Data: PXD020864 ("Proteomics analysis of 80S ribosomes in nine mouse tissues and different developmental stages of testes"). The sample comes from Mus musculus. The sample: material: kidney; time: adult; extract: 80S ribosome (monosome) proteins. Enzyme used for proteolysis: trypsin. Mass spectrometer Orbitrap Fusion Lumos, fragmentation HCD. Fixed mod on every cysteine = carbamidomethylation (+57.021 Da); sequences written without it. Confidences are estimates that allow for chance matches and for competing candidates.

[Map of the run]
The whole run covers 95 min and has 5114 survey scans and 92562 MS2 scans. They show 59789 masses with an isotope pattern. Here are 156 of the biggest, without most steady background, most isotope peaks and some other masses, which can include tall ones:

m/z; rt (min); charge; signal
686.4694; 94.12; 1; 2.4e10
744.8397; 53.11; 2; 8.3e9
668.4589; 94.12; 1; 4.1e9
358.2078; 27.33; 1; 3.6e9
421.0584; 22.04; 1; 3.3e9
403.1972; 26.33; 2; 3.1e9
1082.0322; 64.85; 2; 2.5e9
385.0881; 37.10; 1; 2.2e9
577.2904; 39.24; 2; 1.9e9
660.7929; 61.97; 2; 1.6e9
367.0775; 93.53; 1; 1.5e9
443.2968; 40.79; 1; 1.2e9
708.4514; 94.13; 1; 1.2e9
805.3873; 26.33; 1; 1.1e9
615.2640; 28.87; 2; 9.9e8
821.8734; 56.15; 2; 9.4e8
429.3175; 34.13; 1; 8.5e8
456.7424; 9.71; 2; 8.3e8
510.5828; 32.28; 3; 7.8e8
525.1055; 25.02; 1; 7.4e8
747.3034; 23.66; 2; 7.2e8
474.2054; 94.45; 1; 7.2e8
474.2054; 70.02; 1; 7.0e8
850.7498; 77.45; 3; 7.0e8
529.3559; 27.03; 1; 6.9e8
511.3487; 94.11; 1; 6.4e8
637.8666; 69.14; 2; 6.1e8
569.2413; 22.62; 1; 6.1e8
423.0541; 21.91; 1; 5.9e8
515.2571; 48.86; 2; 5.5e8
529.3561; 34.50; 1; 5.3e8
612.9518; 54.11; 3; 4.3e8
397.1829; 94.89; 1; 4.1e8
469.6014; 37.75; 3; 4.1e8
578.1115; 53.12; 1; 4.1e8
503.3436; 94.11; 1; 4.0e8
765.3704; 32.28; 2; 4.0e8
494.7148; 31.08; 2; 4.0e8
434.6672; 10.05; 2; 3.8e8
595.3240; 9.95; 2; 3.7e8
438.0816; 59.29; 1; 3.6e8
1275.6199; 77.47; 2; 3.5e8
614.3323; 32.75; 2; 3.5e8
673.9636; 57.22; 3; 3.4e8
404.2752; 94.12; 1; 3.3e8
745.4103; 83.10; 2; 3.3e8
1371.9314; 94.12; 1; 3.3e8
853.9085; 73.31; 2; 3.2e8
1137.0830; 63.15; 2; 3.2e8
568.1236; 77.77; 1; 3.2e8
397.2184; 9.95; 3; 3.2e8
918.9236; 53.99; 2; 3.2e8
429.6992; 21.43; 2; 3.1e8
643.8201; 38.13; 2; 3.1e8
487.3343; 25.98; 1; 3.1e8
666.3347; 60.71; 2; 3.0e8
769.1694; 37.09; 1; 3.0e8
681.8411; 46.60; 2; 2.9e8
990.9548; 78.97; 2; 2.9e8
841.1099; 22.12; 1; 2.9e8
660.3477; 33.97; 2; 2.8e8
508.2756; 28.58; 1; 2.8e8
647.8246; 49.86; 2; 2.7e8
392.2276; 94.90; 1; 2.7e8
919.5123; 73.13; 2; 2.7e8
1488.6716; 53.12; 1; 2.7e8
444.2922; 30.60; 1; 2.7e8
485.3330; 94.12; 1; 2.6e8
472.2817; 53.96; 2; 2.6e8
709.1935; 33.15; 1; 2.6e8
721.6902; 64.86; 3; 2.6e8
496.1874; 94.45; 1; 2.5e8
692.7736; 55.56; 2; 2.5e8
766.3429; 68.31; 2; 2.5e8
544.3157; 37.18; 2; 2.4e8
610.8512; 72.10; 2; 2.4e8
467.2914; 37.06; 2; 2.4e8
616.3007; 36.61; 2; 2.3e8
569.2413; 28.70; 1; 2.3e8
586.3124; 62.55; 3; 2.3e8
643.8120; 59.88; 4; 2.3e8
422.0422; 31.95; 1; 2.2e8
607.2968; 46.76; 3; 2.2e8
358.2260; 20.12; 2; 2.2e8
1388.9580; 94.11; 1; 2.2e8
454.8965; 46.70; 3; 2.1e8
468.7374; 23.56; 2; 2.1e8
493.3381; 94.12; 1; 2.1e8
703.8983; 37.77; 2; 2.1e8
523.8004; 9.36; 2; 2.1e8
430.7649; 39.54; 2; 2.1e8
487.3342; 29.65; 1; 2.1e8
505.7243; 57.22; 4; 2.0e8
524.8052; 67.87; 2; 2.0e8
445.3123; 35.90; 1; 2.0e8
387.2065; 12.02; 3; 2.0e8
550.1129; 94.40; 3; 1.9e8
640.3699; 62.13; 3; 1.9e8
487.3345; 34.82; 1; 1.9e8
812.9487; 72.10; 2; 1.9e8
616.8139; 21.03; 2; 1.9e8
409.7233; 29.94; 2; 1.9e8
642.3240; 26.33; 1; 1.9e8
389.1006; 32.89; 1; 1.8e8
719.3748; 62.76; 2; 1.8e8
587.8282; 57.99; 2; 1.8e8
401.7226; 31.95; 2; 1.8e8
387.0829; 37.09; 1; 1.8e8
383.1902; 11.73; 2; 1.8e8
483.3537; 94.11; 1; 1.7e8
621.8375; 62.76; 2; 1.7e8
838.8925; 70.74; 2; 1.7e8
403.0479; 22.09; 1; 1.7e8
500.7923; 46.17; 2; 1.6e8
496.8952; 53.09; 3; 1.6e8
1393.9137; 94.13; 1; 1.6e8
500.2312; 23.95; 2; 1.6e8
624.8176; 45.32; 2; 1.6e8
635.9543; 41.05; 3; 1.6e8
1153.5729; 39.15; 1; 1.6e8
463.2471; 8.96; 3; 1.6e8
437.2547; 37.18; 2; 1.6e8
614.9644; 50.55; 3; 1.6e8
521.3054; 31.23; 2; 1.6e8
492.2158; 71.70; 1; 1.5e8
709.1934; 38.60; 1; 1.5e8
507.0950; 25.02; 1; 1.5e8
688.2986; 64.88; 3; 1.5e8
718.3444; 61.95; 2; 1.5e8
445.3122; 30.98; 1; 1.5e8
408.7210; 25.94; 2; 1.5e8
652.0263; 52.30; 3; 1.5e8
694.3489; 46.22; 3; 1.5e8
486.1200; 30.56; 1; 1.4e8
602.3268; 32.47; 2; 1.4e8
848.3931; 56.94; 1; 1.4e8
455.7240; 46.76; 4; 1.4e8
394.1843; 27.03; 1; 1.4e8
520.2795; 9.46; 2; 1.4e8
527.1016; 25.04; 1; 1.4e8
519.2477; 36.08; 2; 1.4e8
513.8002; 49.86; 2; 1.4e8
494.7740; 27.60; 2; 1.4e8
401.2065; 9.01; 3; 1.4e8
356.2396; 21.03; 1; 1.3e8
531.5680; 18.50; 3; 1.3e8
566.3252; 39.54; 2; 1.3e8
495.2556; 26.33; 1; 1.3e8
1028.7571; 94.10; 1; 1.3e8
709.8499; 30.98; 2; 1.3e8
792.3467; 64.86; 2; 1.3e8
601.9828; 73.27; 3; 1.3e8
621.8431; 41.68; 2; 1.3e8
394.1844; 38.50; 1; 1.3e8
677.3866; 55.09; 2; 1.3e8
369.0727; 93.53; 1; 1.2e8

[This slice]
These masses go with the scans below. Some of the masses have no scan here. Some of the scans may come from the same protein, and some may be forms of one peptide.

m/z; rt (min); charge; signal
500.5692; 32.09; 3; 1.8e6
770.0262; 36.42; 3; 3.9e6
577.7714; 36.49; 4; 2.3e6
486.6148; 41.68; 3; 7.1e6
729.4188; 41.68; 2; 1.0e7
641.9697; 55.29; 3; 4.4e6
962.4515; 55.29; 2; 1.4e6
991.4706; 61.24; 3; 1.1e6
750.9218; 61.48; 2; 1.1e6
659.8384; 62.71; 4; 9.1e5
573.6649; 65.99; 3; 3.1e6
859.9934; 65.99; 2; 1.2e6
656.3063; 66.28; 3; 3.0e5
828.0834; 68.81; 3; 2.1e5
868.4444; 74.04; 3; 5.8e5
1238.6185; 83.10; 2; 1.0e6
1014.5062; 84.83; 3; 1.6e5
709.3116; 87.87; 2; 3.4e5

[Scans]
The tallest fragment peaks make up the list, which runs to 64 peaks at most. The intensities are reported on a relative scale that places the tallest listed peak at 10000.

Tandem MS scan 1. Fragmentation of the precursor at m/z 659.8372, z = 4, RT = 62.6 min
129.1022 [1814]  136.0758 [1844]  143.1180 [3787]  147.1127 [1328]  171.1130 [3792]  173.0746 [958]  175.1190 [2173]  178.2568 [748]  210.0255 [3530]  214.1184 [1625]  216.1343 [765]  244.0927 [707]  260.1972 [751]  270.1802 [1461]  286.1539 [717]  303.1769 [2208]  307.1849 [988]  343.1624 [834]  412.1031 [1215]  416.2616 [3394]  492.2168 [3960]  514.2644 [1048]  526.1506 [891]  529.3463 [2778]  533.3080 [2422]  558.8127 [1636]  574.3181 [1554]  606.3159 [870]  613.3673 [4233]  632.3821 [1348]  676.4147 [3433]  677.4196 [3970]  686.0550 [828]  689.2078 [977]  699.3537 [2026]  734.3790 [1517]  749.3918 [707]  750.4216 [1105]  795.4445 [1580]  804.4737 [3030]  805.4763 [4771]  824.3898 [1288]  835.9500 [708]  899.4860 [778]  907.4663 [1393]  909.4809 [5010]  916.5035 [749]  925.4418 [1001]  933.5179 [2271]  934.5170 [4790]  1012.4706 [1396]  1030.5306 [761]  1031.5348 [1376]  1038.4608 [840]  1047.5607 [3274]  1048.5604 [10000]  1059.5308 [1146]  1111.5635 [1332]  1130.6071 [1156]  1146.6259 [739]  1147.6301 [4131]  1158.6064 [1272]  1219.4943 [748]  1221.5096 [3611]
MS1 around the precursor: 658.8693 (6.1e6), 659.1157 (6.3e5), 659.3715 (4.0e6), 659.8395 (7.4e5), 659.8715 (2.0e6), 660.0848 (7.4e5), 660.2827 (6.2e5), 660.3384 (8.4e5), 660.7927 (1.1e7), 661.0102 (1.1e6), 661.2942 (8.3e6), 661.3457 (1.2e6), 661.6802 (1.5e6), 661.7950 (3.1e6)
Ion assignments: 175.1190 = y1 | 613.3673 = y5 | 307.1849 = y5^2 | 750.4216 = y6 | 606.3159 = y10^2 | 699.3537 = y11^2 | 286.1539 = b2 | 514.2644 = b4 | 824.3898 = b6 | 925.4418 = b7 | 1012.4706 = b8 | 933.5179 = y8-NH3 | 136.0758 = imm Y
Assignment: REDIFYTSKVWCTSLHPELVR - 0.99
From: Aldo-keto reductase family 1 member C21 (Akr1c21, Q91WR5)
Looks chimeric with: GIVNEQFLLQR/2 at m/z 658.87, with 171.1130 = b2 | 270.1802 = b3 | 303.1769 = y2 | 416.2616 = y3 | 529.3463 = y4 | 676.4147 = y5 | 804.4737 = y6 | 1047.5607 = y8 | 1146.6259 = y9

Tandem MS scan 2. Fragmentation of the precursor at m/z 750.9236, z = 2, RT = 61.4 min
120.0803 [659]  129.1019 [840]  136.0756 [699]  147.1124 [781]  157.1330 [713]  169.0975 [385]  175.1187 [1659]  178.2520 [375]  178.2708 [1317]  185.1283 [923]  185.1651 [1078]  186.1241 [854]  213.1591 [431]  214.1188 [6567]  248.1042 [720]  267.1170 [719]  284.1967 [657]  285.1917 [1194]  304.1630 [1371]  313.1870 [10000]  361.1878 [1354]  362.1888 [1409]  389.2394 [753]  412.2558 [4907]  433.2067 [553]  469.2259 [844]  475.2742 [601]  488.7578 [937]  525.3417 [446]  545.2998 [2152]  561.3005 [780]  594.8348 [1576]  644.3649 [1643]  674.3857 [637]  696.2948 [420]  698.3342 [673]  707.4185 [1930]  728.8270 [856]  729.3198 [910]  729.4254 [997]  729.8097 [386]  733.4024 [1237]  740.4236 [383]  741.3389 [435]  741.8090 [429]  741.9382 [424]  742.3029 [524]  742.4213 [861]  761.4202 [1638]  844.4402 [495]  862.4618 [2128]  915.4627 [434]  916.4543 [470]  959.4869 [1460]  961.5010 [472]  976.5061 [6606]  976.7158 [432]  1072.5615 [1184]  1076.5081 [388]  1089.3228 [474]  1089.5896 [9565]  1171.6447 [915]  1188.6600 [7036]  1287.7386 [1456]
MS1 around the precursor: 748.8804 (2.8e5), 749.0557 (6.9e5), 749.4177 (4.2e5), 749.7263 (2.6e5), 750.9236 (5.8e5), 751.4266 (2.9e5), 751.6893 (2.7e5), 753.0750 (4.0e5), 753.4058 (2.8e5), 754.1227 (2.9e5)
Ion assignments: 175.1187 = y1 | 304.1630 = y2 | 433.2067 = y3 | 561.3005 = y4 | 674.3857 = y5 | 761.4202 = y6 | 862.4618 = y7 | 976.5061 = y8 | 488.7578 = y8^2 | 1089.5896 = y9 | 545.2998 = y9^2 | 1188.6600 = y10 | 594.8348 = y10^2 | 1287.7386 = y11 | 644.3649 = y11^2 | 214.1188 = b2 | 313.1870 = b3 | 412.2558 = b4 | 525.3417 = b5 | 740.4236 = b7 | 959.4869 = y8-NH3 | 1072.5615 = y9-NH3 | 1171.6447 = y10-NH3 | 186.1241 = a2 | 285.1917 = a3 | 742.4213 = p-NH3^2 | 185.1651 = int(IV-CO) | 213.1591 = int(IV)
Assignment: [+43.0058]-GIVVLNTSLKEER - 0.90
From: Aldo-keto reductase family 1 member C21 (Akr1c21, Q91WR5)

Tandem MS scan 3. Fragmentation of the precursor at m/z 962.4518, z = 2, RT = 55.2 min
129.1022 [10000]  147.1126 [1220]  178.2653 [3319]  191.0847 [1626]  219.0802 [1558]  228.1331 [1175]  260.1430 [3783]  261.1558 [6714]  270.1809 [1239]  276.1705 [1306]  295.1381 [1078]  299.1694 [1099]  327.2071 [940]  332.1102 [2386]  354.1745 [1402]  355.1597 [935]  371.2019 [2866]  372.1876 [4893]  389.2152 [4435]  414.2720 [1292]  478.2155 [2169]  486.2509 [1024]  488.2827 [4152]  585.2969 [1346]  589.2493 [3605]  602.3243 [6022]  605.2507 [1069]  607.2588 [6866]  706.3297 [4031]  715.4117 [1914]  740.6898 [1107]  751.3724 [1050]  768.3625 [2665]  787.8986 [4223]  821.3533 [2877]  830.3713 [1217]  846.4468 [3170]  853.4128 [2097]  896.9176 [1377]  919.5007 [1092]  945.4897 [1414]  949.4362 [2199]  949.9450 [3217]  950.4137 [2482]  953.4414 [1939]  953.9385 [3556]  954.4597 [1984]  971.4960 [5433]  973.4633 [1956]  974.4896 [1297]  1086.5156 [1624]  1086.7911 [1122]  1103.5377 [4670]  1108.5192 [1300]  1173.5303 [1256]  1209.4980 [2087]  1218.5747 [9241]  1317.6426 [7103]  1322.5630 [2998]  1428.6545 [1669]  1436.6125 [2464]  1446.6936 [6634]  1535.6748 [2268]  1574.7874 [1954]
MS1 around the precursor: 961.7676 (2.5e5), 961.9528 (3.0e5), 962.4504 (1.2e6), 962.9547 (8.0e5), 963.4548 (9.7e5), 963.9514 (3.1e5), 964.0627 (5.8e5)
Ion assignments: 147.1126 = y1 | 261.1558 = y2 | 389.2152 = y3 | 488.2827 = y4 | 602.3243 = y5 | 715.4117 = y6 | 846.4468 = y7 | 1103.5377 = y9 | 1218.5747 = y10 | 1317.6426 = y11 | 1446.6936 = y12 | 1574.7874 = y13 | 787.8986 = y13^2 | 853.4128 = y14^2 | 896.9176 = y15^2 | 219.0802 = b2 | 478.2155 = b4 | 607.2588 = b5 | 706.3297 = b6 | 821.3533 = b7 | 950.4137 = b8 | 1209.4980 = b10 | 605.2507 = b10^2 | 1322.5630 = b11 | 1436.6125 = b12 | 1535.6748 = b13 | 768.3625 = b13^2 | 129.1022 = y1-H2O | 371.2019 = y3-H2O | 372.1876 = y3-NH3 | 585.2969 = y5-NH3 | 1086.5156 = y9-NH3 | 1428.6545 = y12-H2O | 332.1102 = b3-H2O | 589.2493 = b5-H2O | 191.0847 = a2 | 953.4414 = p-H2O^2 | 953.9385 = p-NH3^2 | 228.1331 = int(LN) | 260.1430 = int(MK)
Assignment: MSMKEVDEQMLNVQNK - 0.99
From: Tubulin beta-4B chain (Tubb4b, P68372) (or a close relative)

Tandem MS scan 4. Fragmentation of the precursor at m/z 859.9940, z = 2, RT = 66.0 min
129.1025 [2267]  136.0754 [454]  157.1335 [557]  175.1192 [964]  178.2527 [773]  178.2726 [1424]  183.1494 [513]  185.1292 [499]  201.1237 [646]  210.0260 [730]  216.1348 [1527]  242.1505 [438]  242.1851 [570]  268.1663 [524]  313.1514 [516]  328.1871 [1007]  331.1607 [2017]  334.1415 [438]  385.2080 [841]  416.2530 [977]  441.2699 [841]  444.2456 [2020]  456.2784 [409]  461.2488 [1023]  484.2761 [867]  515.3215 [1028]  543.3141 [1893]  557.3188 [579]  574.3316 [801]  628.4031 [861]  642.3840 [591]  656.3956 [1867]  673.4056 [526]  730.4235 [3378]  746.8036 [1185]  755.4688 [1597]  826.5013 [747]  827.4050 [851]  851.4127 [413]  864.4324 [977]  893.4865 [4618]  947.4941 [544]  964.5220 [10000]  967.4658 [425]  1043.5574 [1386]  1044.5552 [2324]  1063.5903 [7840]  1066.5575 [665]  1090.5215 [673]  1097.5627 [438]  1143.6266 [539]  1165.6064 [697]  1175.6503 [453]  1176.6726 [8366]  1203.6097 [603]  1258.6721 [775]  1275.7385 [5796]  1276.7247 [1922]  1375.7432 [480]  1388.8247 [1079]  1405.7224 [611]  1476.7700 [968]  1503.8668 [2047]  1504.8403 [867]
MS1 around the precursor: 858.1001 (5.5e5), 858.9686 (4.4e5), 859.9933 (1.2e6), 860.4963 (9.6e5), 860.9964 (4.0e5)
Ion assignments: 175.1192 = y1 | 461.2488 = y4 | 574.3316 = y5 | 673.4056 = y6 | 730.4235 = y7 | 893.4865 = y8 | 964.5220 = y9 | 1063.5903 = y10 | 1176.6726 = y11 | 1275.7385 = y12 | 1388.8247 = y13 | 1503.8668 = y14 | 216.1348 = b2 | 331.1607 = b3 | 444.2456 = b4 | 543.3141 = b5 | 656.3956 = b6 | 755.4688 = b7 | 826.5013 = b8 | 947.4941 = y9-NH3 | 313.1514 = b3-H2O | 416.2530 = a4 | 515.3215 = a5 | 628.4031 = a6 | 328.1871 = int(DIV) | 441.2699 = int(DIVL) | 456.2784 = int(KDIV) | 136.0754 = imm Y
Assignment: SKDIVLVAYGVLGTQR - 0.99
From: Aldo-keto reductase family 1 member C21 (Akr1c21, Q91WR5)

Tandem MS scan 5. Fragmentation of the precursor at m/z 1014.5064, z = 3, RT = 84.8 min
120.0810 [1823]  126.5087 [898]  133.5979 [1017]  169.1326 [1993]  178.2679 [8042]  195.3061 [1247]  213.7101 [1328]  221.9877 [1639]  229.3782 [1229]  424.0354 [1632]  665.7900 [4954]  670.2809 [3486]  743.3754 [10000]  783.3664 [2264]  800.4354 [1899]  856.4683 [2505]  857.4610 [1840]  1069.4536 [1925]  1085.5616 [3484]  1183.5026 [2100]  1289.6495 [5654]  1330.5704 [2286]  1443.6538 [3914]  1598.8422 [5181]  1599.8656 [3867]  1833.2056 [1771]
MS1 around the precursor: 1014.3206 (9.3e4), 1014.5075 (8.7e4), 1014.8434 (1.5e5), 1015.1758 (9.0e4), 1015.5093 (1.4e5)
Ion assignments: 743.3754 = y6 | 856.4683 = y7 | 1085.5616 = y10 | 1289.6495 = y12 | 1598.8422 = y15 | 670.2809 = b5 | 783.3664 = b6 | 1069.4536 = b9 | 1183.5026 = b10 | 1330.5704 = b11 | 665.7900 = b11^2 | 1443.6538 = b12 | 120.0810 = imm F
Assignment: CHCVILNDGNFIPVLGFGTALPLECPK - 0.90
From: Aldo-keto reductase family 1 member C21 (Akr1c21, Q91WR5)

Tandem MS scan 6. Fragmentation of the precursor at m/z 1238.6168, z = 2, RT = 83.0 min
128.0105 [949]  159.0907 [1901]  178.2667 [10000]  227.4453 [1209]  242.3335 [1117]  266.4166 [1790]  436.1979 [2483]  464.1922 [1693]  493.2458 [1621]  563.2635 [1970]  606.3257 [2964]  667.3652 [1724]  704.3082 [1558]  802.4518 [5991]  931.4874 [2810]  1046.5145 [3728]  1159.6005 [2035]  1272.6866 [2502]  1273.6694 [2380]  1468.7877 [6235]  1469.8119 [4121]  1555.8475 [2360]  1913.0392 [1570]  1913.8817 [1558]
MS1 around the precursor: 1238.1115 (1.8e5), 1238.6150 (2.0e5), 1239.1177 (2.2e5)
Ion assignments: 493.2458 = y5 | 606.3257 = y6 | 802.4518 = y8 | 931.4874 = y9 | 1046.5145 = y10 | 1159.6005 = y11 | 1272.6866 = y12 | 1468.7877 = y14 | 1555.8475 = y15 | 464.1922 = b4 | 563.2635 = b5 | 436.1979 = a4 | 667.3652 = int(PVLLDE) | 159.0907 = imm W
Assignment: YGGWVDQNSPVLLDEPVLGSMAK at M+1 - 0.98
From: Aldo-keto reductase family 1 member C21 (Akr1c21, Q91WR5)

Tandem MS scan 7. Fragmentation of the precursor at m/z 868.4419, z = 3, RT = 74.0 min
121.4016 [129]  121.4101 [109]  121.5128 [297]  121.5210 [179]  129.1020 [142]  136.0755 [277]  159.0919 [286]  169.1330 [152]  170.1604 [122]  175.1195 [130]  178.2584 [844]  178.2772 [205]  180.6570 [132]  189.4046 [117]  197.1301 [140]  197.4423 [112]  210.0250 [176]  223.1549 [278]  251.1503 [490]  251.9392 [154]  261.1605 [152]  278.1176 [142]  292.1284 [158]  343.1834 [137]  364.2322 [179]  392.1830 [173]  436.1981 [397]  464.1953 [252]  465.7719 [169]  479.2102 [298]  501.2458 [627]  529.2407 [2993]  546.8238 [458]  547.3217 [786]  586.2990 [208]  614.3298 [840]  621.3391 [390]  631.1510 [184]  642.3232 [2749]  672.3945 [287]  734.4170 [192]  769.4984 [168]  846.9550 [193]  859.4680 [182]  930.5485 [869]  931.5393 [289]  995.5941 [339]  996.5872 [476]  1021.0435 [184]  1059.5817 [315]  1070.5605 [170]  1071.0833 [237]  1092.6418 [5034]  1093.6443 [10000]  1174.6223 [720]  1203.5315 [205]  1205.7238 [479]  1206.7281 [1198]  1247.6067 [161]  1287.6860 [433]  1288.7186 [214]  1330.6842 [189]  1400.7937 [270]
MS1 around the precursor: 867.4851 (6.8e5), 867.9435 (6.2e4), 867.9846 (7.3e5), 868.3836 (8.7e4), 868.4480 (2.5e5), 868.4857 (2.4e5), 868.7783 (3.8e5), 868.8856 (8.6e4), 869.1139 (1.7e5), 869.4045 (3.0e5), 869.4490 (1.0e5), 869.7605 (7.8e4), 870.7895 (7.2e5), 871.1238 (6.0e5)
Ion assignments: 621.3391 = y6 | 734.4170 = y7 | 930.5485 = y9 | 465.7719 = y9^2 | 1059.5817 = y10 | 1174.6223 = y11 | 1287.6860 = y12 | 1400.7937 = y13 | 1021.0435 = y19^2 | 1070.5605 = y20^2 | 278.1176 = b3 | 464.1953 = b4 | 1203.5315 = b11 | 129.1020 = y1-H2O | 436.1981 = a4 | 136.0755 = imm Y | 159.0919 = imm W
Assignment: YGGWVDQNSPVLLDEPVLGSMAKK - 0.90
From: Aldo-keto reductase family 1 member C21 (Akr1c21, Q91WR5)
Looks chimeric with: DYLHLPPEIVPATLR/2 at m/z 867.48, with 175.1195 = y1 | 392.1830 = b3 | 529.2407 = b4 | 642.3232 = b5 | 769.4984 = y7 | 995.5941 = y9 | 1092.6418 = y10 | 1205.7238 = y11

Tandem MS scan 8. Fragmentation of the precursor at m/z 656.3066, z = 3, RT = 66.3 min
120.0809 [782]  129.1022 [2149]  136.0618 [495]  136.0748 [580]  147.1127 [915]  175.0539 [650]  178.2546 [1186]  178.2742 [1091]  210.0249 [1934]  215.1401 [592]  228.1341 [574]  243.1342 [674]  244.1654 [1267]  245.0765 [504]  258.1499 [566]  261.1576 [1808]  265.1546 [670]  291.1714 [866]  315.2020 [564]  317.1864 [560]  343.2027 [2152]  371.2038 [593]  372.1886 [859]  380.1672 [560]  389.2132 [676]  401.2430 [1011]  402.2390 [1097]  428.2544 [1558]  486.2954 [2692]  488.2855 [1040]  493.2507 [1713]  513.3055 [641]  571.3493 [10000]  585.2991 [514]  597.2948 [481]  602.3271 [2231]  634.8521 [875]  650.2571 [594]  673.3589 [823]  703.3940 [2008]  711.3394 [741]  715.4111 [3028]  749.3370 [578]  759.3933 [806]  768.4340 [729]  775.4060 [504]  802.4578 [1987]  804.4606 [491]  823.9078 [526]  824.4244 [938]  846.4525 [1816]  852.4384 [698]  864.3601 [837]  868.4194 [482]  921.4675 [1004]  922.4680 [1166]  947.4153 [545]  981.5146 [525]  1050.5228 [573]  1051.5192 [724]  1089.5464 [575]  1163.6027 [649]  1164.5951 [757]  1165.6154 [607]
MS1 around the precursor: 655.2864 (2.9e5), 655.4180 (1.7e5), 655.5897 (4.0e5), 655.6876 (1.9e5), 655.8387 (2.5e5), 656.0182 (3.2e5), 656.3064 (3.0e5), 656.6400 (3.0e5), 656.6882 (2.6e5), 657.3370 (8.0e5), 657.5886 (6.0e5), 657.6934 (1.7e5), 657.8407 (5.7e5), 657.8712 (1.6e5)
Relative to scan 3, the neutral mass is about 43.01 Da heavier. Recurring here: scan 3's y1, y2, y3, y4, y5, y6 and y7. Shifted by that mass: scan 3's b5 to 650.2571, b6 to 749.3370, b7 to 864.3601.
Ion assignments: 147.1127 = y1 | 261.1576 = y2 | 389.2132 = y3 | 488.2855 = y4 | 602.3271 = y5 | 715.4111 = y6 | 846.4525 = y7 | 175.0539 = b1 | 650.2571 = b5 | 749.3370 = b6 | 864.3601 = b7 | 129.1022 = y1-H2O | 371.2038 = y3-H2O | 372.1886 = y3-NH3 | 585.2991 = y5-NH3
Assignment: [+43.0058]-MSMKEVDEQMLNVQNK - 0.75; or MSMK[+43.0058]EVDEQMLNVQNK - 0.10; or something unlisted - 0.15
The peaks do not settle the modification site.
From: Tubulin beta-4B chain (Tubb4b, P68372) (or a close relative)

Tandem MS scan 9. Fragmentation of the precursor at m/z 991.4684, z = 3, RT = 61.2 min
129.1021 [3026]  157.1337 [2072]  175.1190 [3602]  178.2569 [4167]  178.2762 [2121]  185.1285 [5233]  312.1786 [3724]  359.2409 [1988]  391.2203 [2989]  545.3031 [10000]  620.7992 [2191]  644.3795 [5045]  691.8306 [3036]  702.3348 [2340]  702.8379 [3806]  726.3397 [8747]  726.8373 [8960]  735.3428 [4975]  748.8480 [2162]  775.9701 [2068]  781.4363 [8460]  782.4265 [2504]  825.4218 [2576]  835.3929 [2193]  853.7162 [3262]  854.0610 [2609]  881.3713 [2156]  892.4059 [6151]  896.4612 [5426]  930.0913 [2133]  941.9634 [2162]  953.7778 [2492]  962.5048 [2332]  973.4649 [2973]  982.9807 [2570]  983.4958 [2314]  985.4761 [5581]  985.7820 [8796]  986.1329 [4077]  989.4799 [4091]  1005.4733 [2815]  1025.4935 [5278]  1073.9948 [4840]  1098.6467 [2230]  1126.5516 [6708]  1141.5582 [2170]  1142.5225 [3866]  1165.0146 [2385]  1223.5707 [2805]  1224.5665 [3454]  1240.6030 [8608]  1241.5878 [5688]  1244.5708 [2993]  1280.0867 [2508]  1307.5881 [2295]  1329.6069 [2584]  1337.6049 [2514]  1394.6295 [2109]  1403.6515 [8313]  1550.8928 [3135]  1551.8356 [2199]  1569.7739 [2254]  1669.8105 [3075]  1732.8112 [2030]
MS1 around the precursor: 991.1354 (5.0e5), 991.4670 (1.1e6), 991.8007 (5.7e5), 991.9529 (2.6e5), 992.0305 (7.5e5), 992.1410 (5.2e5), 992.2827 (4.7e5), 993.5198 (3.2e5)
Ion assignments: 175.1190 = y1 | 359.2409 = y3 | 545.3031 = y5 | 644.3795 = y6 | 781.4363 = y7 | 391.2203 = y7^2 | 896.4612 = y8 | 1025.4935 = y9 | 1126.5516 = y10 | 1240.6030 = y11 | 620.7992 = y11^2 | 1403.6515 = y12 | 702.3348 = y12^2 | 1005.4733 = y18^2 | 1073.9948 = y19^2 | 1142.5225 = y20^2 | 1244.5708 = y22^2 | 1280.0867 = y23^2 | 1337.6049 = y24^2 | 185.1285 = b2 | 825.4218 = b8 | 1224.5665 = b11 | 691.8306 = b13^2 | 735.3428 = b14^2 | 1223.5707 = y11-NH3 | 726.3397 = b14-H2O^2 | 157.1337 = a2 | 985.4761 = p-NH3^3 | 702.8379 = y12^2 iso1 | 726.8373 = b14-H2O^2 iso1
Assignment: IAIDAGFHHFDSASVYNTEDHVGEAIR at M+1 - 0.99
From: Aldo-keto reductase family 1 member C21 (Akr1c21, Q91WR5)

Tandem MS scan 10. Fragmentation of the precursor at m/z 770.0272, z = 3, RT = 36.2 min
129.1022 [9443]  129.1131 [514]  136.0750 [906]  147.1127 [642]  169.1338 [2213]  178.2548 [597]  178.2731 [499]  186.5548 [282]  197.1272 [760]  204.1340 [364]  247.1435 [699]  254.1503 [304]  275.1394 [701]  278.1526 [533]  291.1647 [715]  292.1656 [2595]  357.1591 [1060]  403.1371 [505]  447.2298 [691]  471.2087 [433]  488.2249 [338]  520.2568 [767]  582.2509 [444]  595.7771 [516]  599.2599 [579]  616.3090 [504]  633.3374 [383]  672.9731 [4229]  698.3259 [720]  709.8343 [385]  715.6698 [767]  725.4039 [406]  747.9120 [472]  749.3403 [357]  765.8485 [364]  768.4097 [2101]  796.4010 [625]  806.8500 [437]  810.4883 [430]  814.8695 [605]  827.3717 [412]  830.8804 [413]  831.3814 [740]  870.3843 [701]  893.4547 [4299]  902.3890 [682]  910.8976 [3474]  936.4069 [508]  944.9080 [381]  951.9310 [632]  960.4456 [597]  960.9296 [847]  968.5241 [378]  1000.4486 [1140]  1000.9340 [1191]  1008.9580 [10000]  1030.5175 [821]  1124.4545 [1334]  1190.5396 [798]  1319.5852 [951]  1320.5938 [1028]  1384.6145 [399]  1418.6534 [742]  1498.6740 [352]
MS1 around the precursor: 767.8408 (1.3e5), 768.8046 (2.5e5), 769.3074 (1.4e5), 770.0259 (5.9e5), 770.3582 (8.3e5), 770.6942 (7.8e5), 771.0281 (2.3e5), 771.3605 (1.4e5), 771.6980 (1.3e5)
Ion assignments: 147.1127 = y1 | 278.1526 = y2 | 520.2568 = y4 | 633.3374 = y5 | 796.4010 = y6 | 893.4547 = y7 | 447.2298 = y7^2 | 1030.5175 = y8 | 1190.5396 = y9 | 595.7771 = y9^2 | 1319.5852 = y10 | 1418.6534 = y11 | 709.8343 = y11^2 | 830.8804 = y13^2 | 910.8976 = y14^2 | 1008.9580 = y16^2 | 672.9731 = y16^3 | 715.6698 = y17^3 | 292.1656 = b2 | 951.9310 = b15^2 | 129.1022 = y1-H2O | 616.3090 = y5-NH3 | 902.3890 = y14-NH3^2 | 1000.4486 = y16-NH3^2 | 275.1394 = b2-NH3 | 169.1338 = int(PV-CO) | 197.1272 = int(PV) | 357.1591 = int(PVC) | 403.1371 = int(CNQ) | 599.2599 = int(PVCNQ) | 698.3259 = int(PVCNQV) | 136.0750 = imm Y | 831.3814 = y13^2 iso1 | 1320.5938 = y10 iso1
Assignment: YKPVCNQVECHPYLNQMK - 0.99
From: Aldo-keto reductase family 1 member C21 (Akr1c21, Q91WR5)

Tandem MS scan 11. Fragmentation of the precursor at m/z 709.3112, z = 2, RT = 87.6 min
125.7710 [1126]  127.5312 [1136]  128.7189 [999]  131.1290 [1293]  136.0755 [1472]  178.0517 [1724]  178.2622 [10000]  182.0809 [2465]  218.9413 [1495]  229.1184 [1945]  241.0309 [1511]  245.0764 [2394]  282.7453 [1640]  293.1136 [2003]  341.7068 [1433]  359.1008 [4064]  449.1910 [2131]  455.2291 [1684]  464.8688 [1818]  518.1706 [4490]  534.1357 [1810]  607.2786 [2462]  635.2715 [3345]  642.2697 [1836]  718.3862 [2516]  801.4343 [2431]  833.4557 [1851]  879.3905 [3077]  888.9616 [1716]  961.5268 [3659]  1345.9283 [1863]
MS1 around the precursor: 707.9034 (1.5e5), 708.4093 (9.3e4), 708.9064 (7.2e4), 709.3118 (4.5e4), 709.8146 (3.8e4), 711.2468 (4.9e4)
Ion assignments: 182.0809 = y1 | 449.1910 = b4 | 635.2715 = b5 | 879.3905 = b7 | 293.1136 = y2-H2O | 136.0755 = imm Y
Assignment: [+43.0058]-GHPNWPFLDEY - 0.35; or something unlisted - 0.65
From: Aldo-keto reductase family 1 member C21 (Akr1c21, Q91WR5), if the peptide is right

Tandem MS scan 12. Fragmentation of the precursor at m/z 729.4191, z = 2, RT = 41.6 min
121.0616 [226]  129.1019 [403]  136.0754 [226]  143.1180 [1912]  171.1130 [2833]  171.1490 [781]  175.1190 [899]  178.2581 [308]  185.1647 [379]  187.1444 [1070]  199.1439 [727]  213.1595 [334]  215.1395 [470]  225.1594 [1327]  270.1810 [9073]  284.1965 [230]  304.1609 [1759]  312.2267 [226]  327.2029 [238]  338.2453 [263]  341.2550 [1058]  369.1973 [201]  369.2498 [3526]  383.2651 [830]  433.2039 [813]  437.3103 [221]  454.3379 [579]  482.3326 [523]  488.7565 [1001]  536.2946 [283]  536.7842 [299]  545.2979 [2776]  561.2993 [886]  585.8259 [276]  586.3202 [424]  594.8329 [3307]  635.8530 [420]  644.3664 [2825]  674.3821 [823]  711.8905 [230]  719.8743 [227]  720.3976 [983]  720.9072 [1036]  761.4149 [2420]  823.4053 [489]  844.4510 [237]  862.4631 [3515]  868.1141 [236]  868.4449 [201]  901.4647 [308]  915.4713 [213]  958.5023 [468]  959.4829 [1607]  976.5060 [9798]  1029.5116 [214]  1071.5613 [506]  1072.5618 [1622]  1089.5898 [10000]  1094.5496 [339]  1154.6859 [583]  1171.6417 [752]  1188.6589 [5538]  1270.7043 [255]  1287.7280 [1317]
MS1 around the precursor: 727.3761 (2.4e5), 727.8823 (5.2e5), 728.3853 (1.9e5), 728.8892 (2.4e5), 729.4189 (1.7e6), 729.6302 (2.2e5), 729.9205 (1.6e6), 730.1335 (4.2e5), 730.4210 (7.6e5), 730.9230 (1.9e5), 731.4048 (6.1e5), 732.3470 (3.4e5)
Relative to scan 2, the neutral mass is about 43.01 Da lighter. Shared peaks include scan 2's y8, y8^2, y9, y9^2, y10, y10^2, y11 and y11^2. Moved by the same mass: that scan's b2 to 171.1130, b3 to 270.1810, b4 to 369.2498, b5 to 482.3326.
Ion assignments: 175.1190 = y1 | 304.1609 = y2 | 433.2039 = y3 | 561.2993 = y4 | 674.3821 = y5 | 761.4149 = y6 | 862.4631 = y7 | 976.5060 = y8 | 488.7565 = y8^2 | 1089.5898 = y9 | 545.2979 = y9^2 | 1188.6589 = y10 | 594.8329 = y10^2 | 1287.7280 = y11 | 644.3664 = y11^2 | 171.1130 = b2 | 270.1810 = b3 | 369.2498 = b4 | 482.3326 = b5 | 1154.6859 = b11 | 844.4510 = y7-H2O | 958.5023 = y8-H2O | 959.4829 = y8-NH3 | 1072.5618 = y9-NH3 | 536.2946 = y9-H2O^2 | 536.7842 = y9-NH3^2 | 1171.6417 = y10-NH3 | 585.8259 = y10-H2O^2 | 586.3202 = y10-NH3^2 | 1270.7043 = y11-NH3 | 635.8530 = y11-NH3^2 | 143.1180 = a2 | 341.2550 = a4 | 454.3379 = a5 | 720.9072 = p-NH3^2 | 171.1490 = int(VV-CO) | 185.1647 = int(IV-CO) | 199.1439 = int(VV) | 213.1595 = int(IV) | 312.2267 = int(IVV) | 327.2029 = int(VLN)
Assignment: GIVVLNTSLKEER - 0.99
From: Aldo-keto reductase family 1 member C21 (Akr1c21, Q91WR5)

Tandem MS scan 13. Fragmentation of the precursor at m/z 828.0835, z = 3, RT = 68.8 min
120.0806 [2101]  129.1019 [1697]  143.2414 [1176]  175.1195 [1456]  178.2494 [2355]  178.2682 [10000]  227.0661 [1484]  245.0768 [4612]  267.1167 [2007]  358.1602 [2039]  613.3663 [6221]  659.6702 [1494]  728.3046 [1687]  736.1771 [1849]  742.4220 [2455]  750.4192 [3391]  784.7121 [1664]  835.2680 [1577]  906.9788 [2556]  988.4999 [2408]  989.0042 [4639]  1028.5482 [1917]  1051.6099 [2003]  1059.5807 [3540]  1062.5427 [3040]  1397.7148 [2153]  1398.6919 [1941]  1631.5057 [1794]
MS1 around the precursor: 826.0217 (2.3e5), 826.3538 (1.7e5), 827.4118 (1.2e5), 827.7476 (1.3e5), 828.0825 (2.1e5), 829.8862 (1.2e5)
Ion assignments: 175.1195 = y1 | 613.3663 = y5 | 750.4192 = y6 | 1051.6099 = y9 | 1397.7148 = y11 | 906.9788 = y15^2 | 988.4999 = y16^2 | 245.0768 = b2 | 358.1602 = b3 | 227.0661 = b2-H2O | 120.0806 = imm F | 989.0042 = y16^2 iso1
Assignment: EDIFYTSKVWCTSLHPELVR at M+2 - 0.90
From: Aldo-keto reductase family 1 member C21 (Akr1c21, Q91WR5)

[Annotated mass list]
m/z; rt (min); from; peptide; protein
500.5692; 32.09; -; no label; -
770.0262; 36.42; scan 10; YKPVCNQVECHPYLNQMK; Akr1c21
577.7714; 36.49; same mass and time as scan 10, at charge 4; YKPVCNQVECHPYLNQMK; Akr1c21
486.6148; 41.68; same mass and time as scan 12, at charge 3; GIVVLNTSLKEER; Akr1c21
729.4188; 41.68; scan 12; GIVVLNTSLKEER; Akr1c21
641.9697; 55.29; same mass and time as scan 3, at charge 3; MSMKEVDEQMLNVQNK; Tubb4b (or a close relative)
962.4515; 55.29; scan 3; MSMKEVDEQMLNVQNK; Tubb4b (or a close relative)
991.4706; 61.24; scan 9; IAIDAGFHHFDSASVYNTEDHVGEAIR at M+1; Akr1c21
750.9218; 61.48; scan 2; [+43.0058]-GIVVLNTSLKEER; Akr1c21
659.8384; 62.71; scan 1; REDIFYTSKVWCTSLHPELVR; Akr1c21
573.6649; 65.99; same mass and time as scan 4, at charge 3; SKDIVLVAYGVLGTQR; Akr1c21
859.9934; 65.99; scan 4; SKDIVLVAYGVLGTQR; Akr1c21
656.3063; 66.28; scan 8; [+43.0058]-MSMKEVDEQMLNVQNK (site uncertain); Tubb4b (or a close relative)
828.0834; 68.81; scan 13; EDIFYTSKVWCTSLHPELVR at M+2; Akr1c21
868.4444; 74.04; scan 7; YGGWVDQNSPVLLDEPVLGSMAKK; Akr1c21
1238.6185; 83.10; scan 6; YGGWVDQNSPVLLDEPVLGSMAK at M+1; Akr1c21
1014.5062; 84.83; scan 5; CHCVILNDGNFIPVLGFGTALPLECPK; Akr1c21
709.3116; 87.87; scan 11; [+43.0058]-GHPNWPFLDEY (only a guess); Akr1c21, if the peptide is right

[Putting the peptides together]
- Scans 1, 2, 4, 5, 6, 7, 9, 10, 12 and 13: 9 peptides of Aldo-keto reductase family 1 member C21 (Akr1c21, Q91WR5). These scans cover residues 5-31, 40-66, 76-96, 184-201, 208-247 and 264-276 of its 323 residues. Scan 11 may belong here too.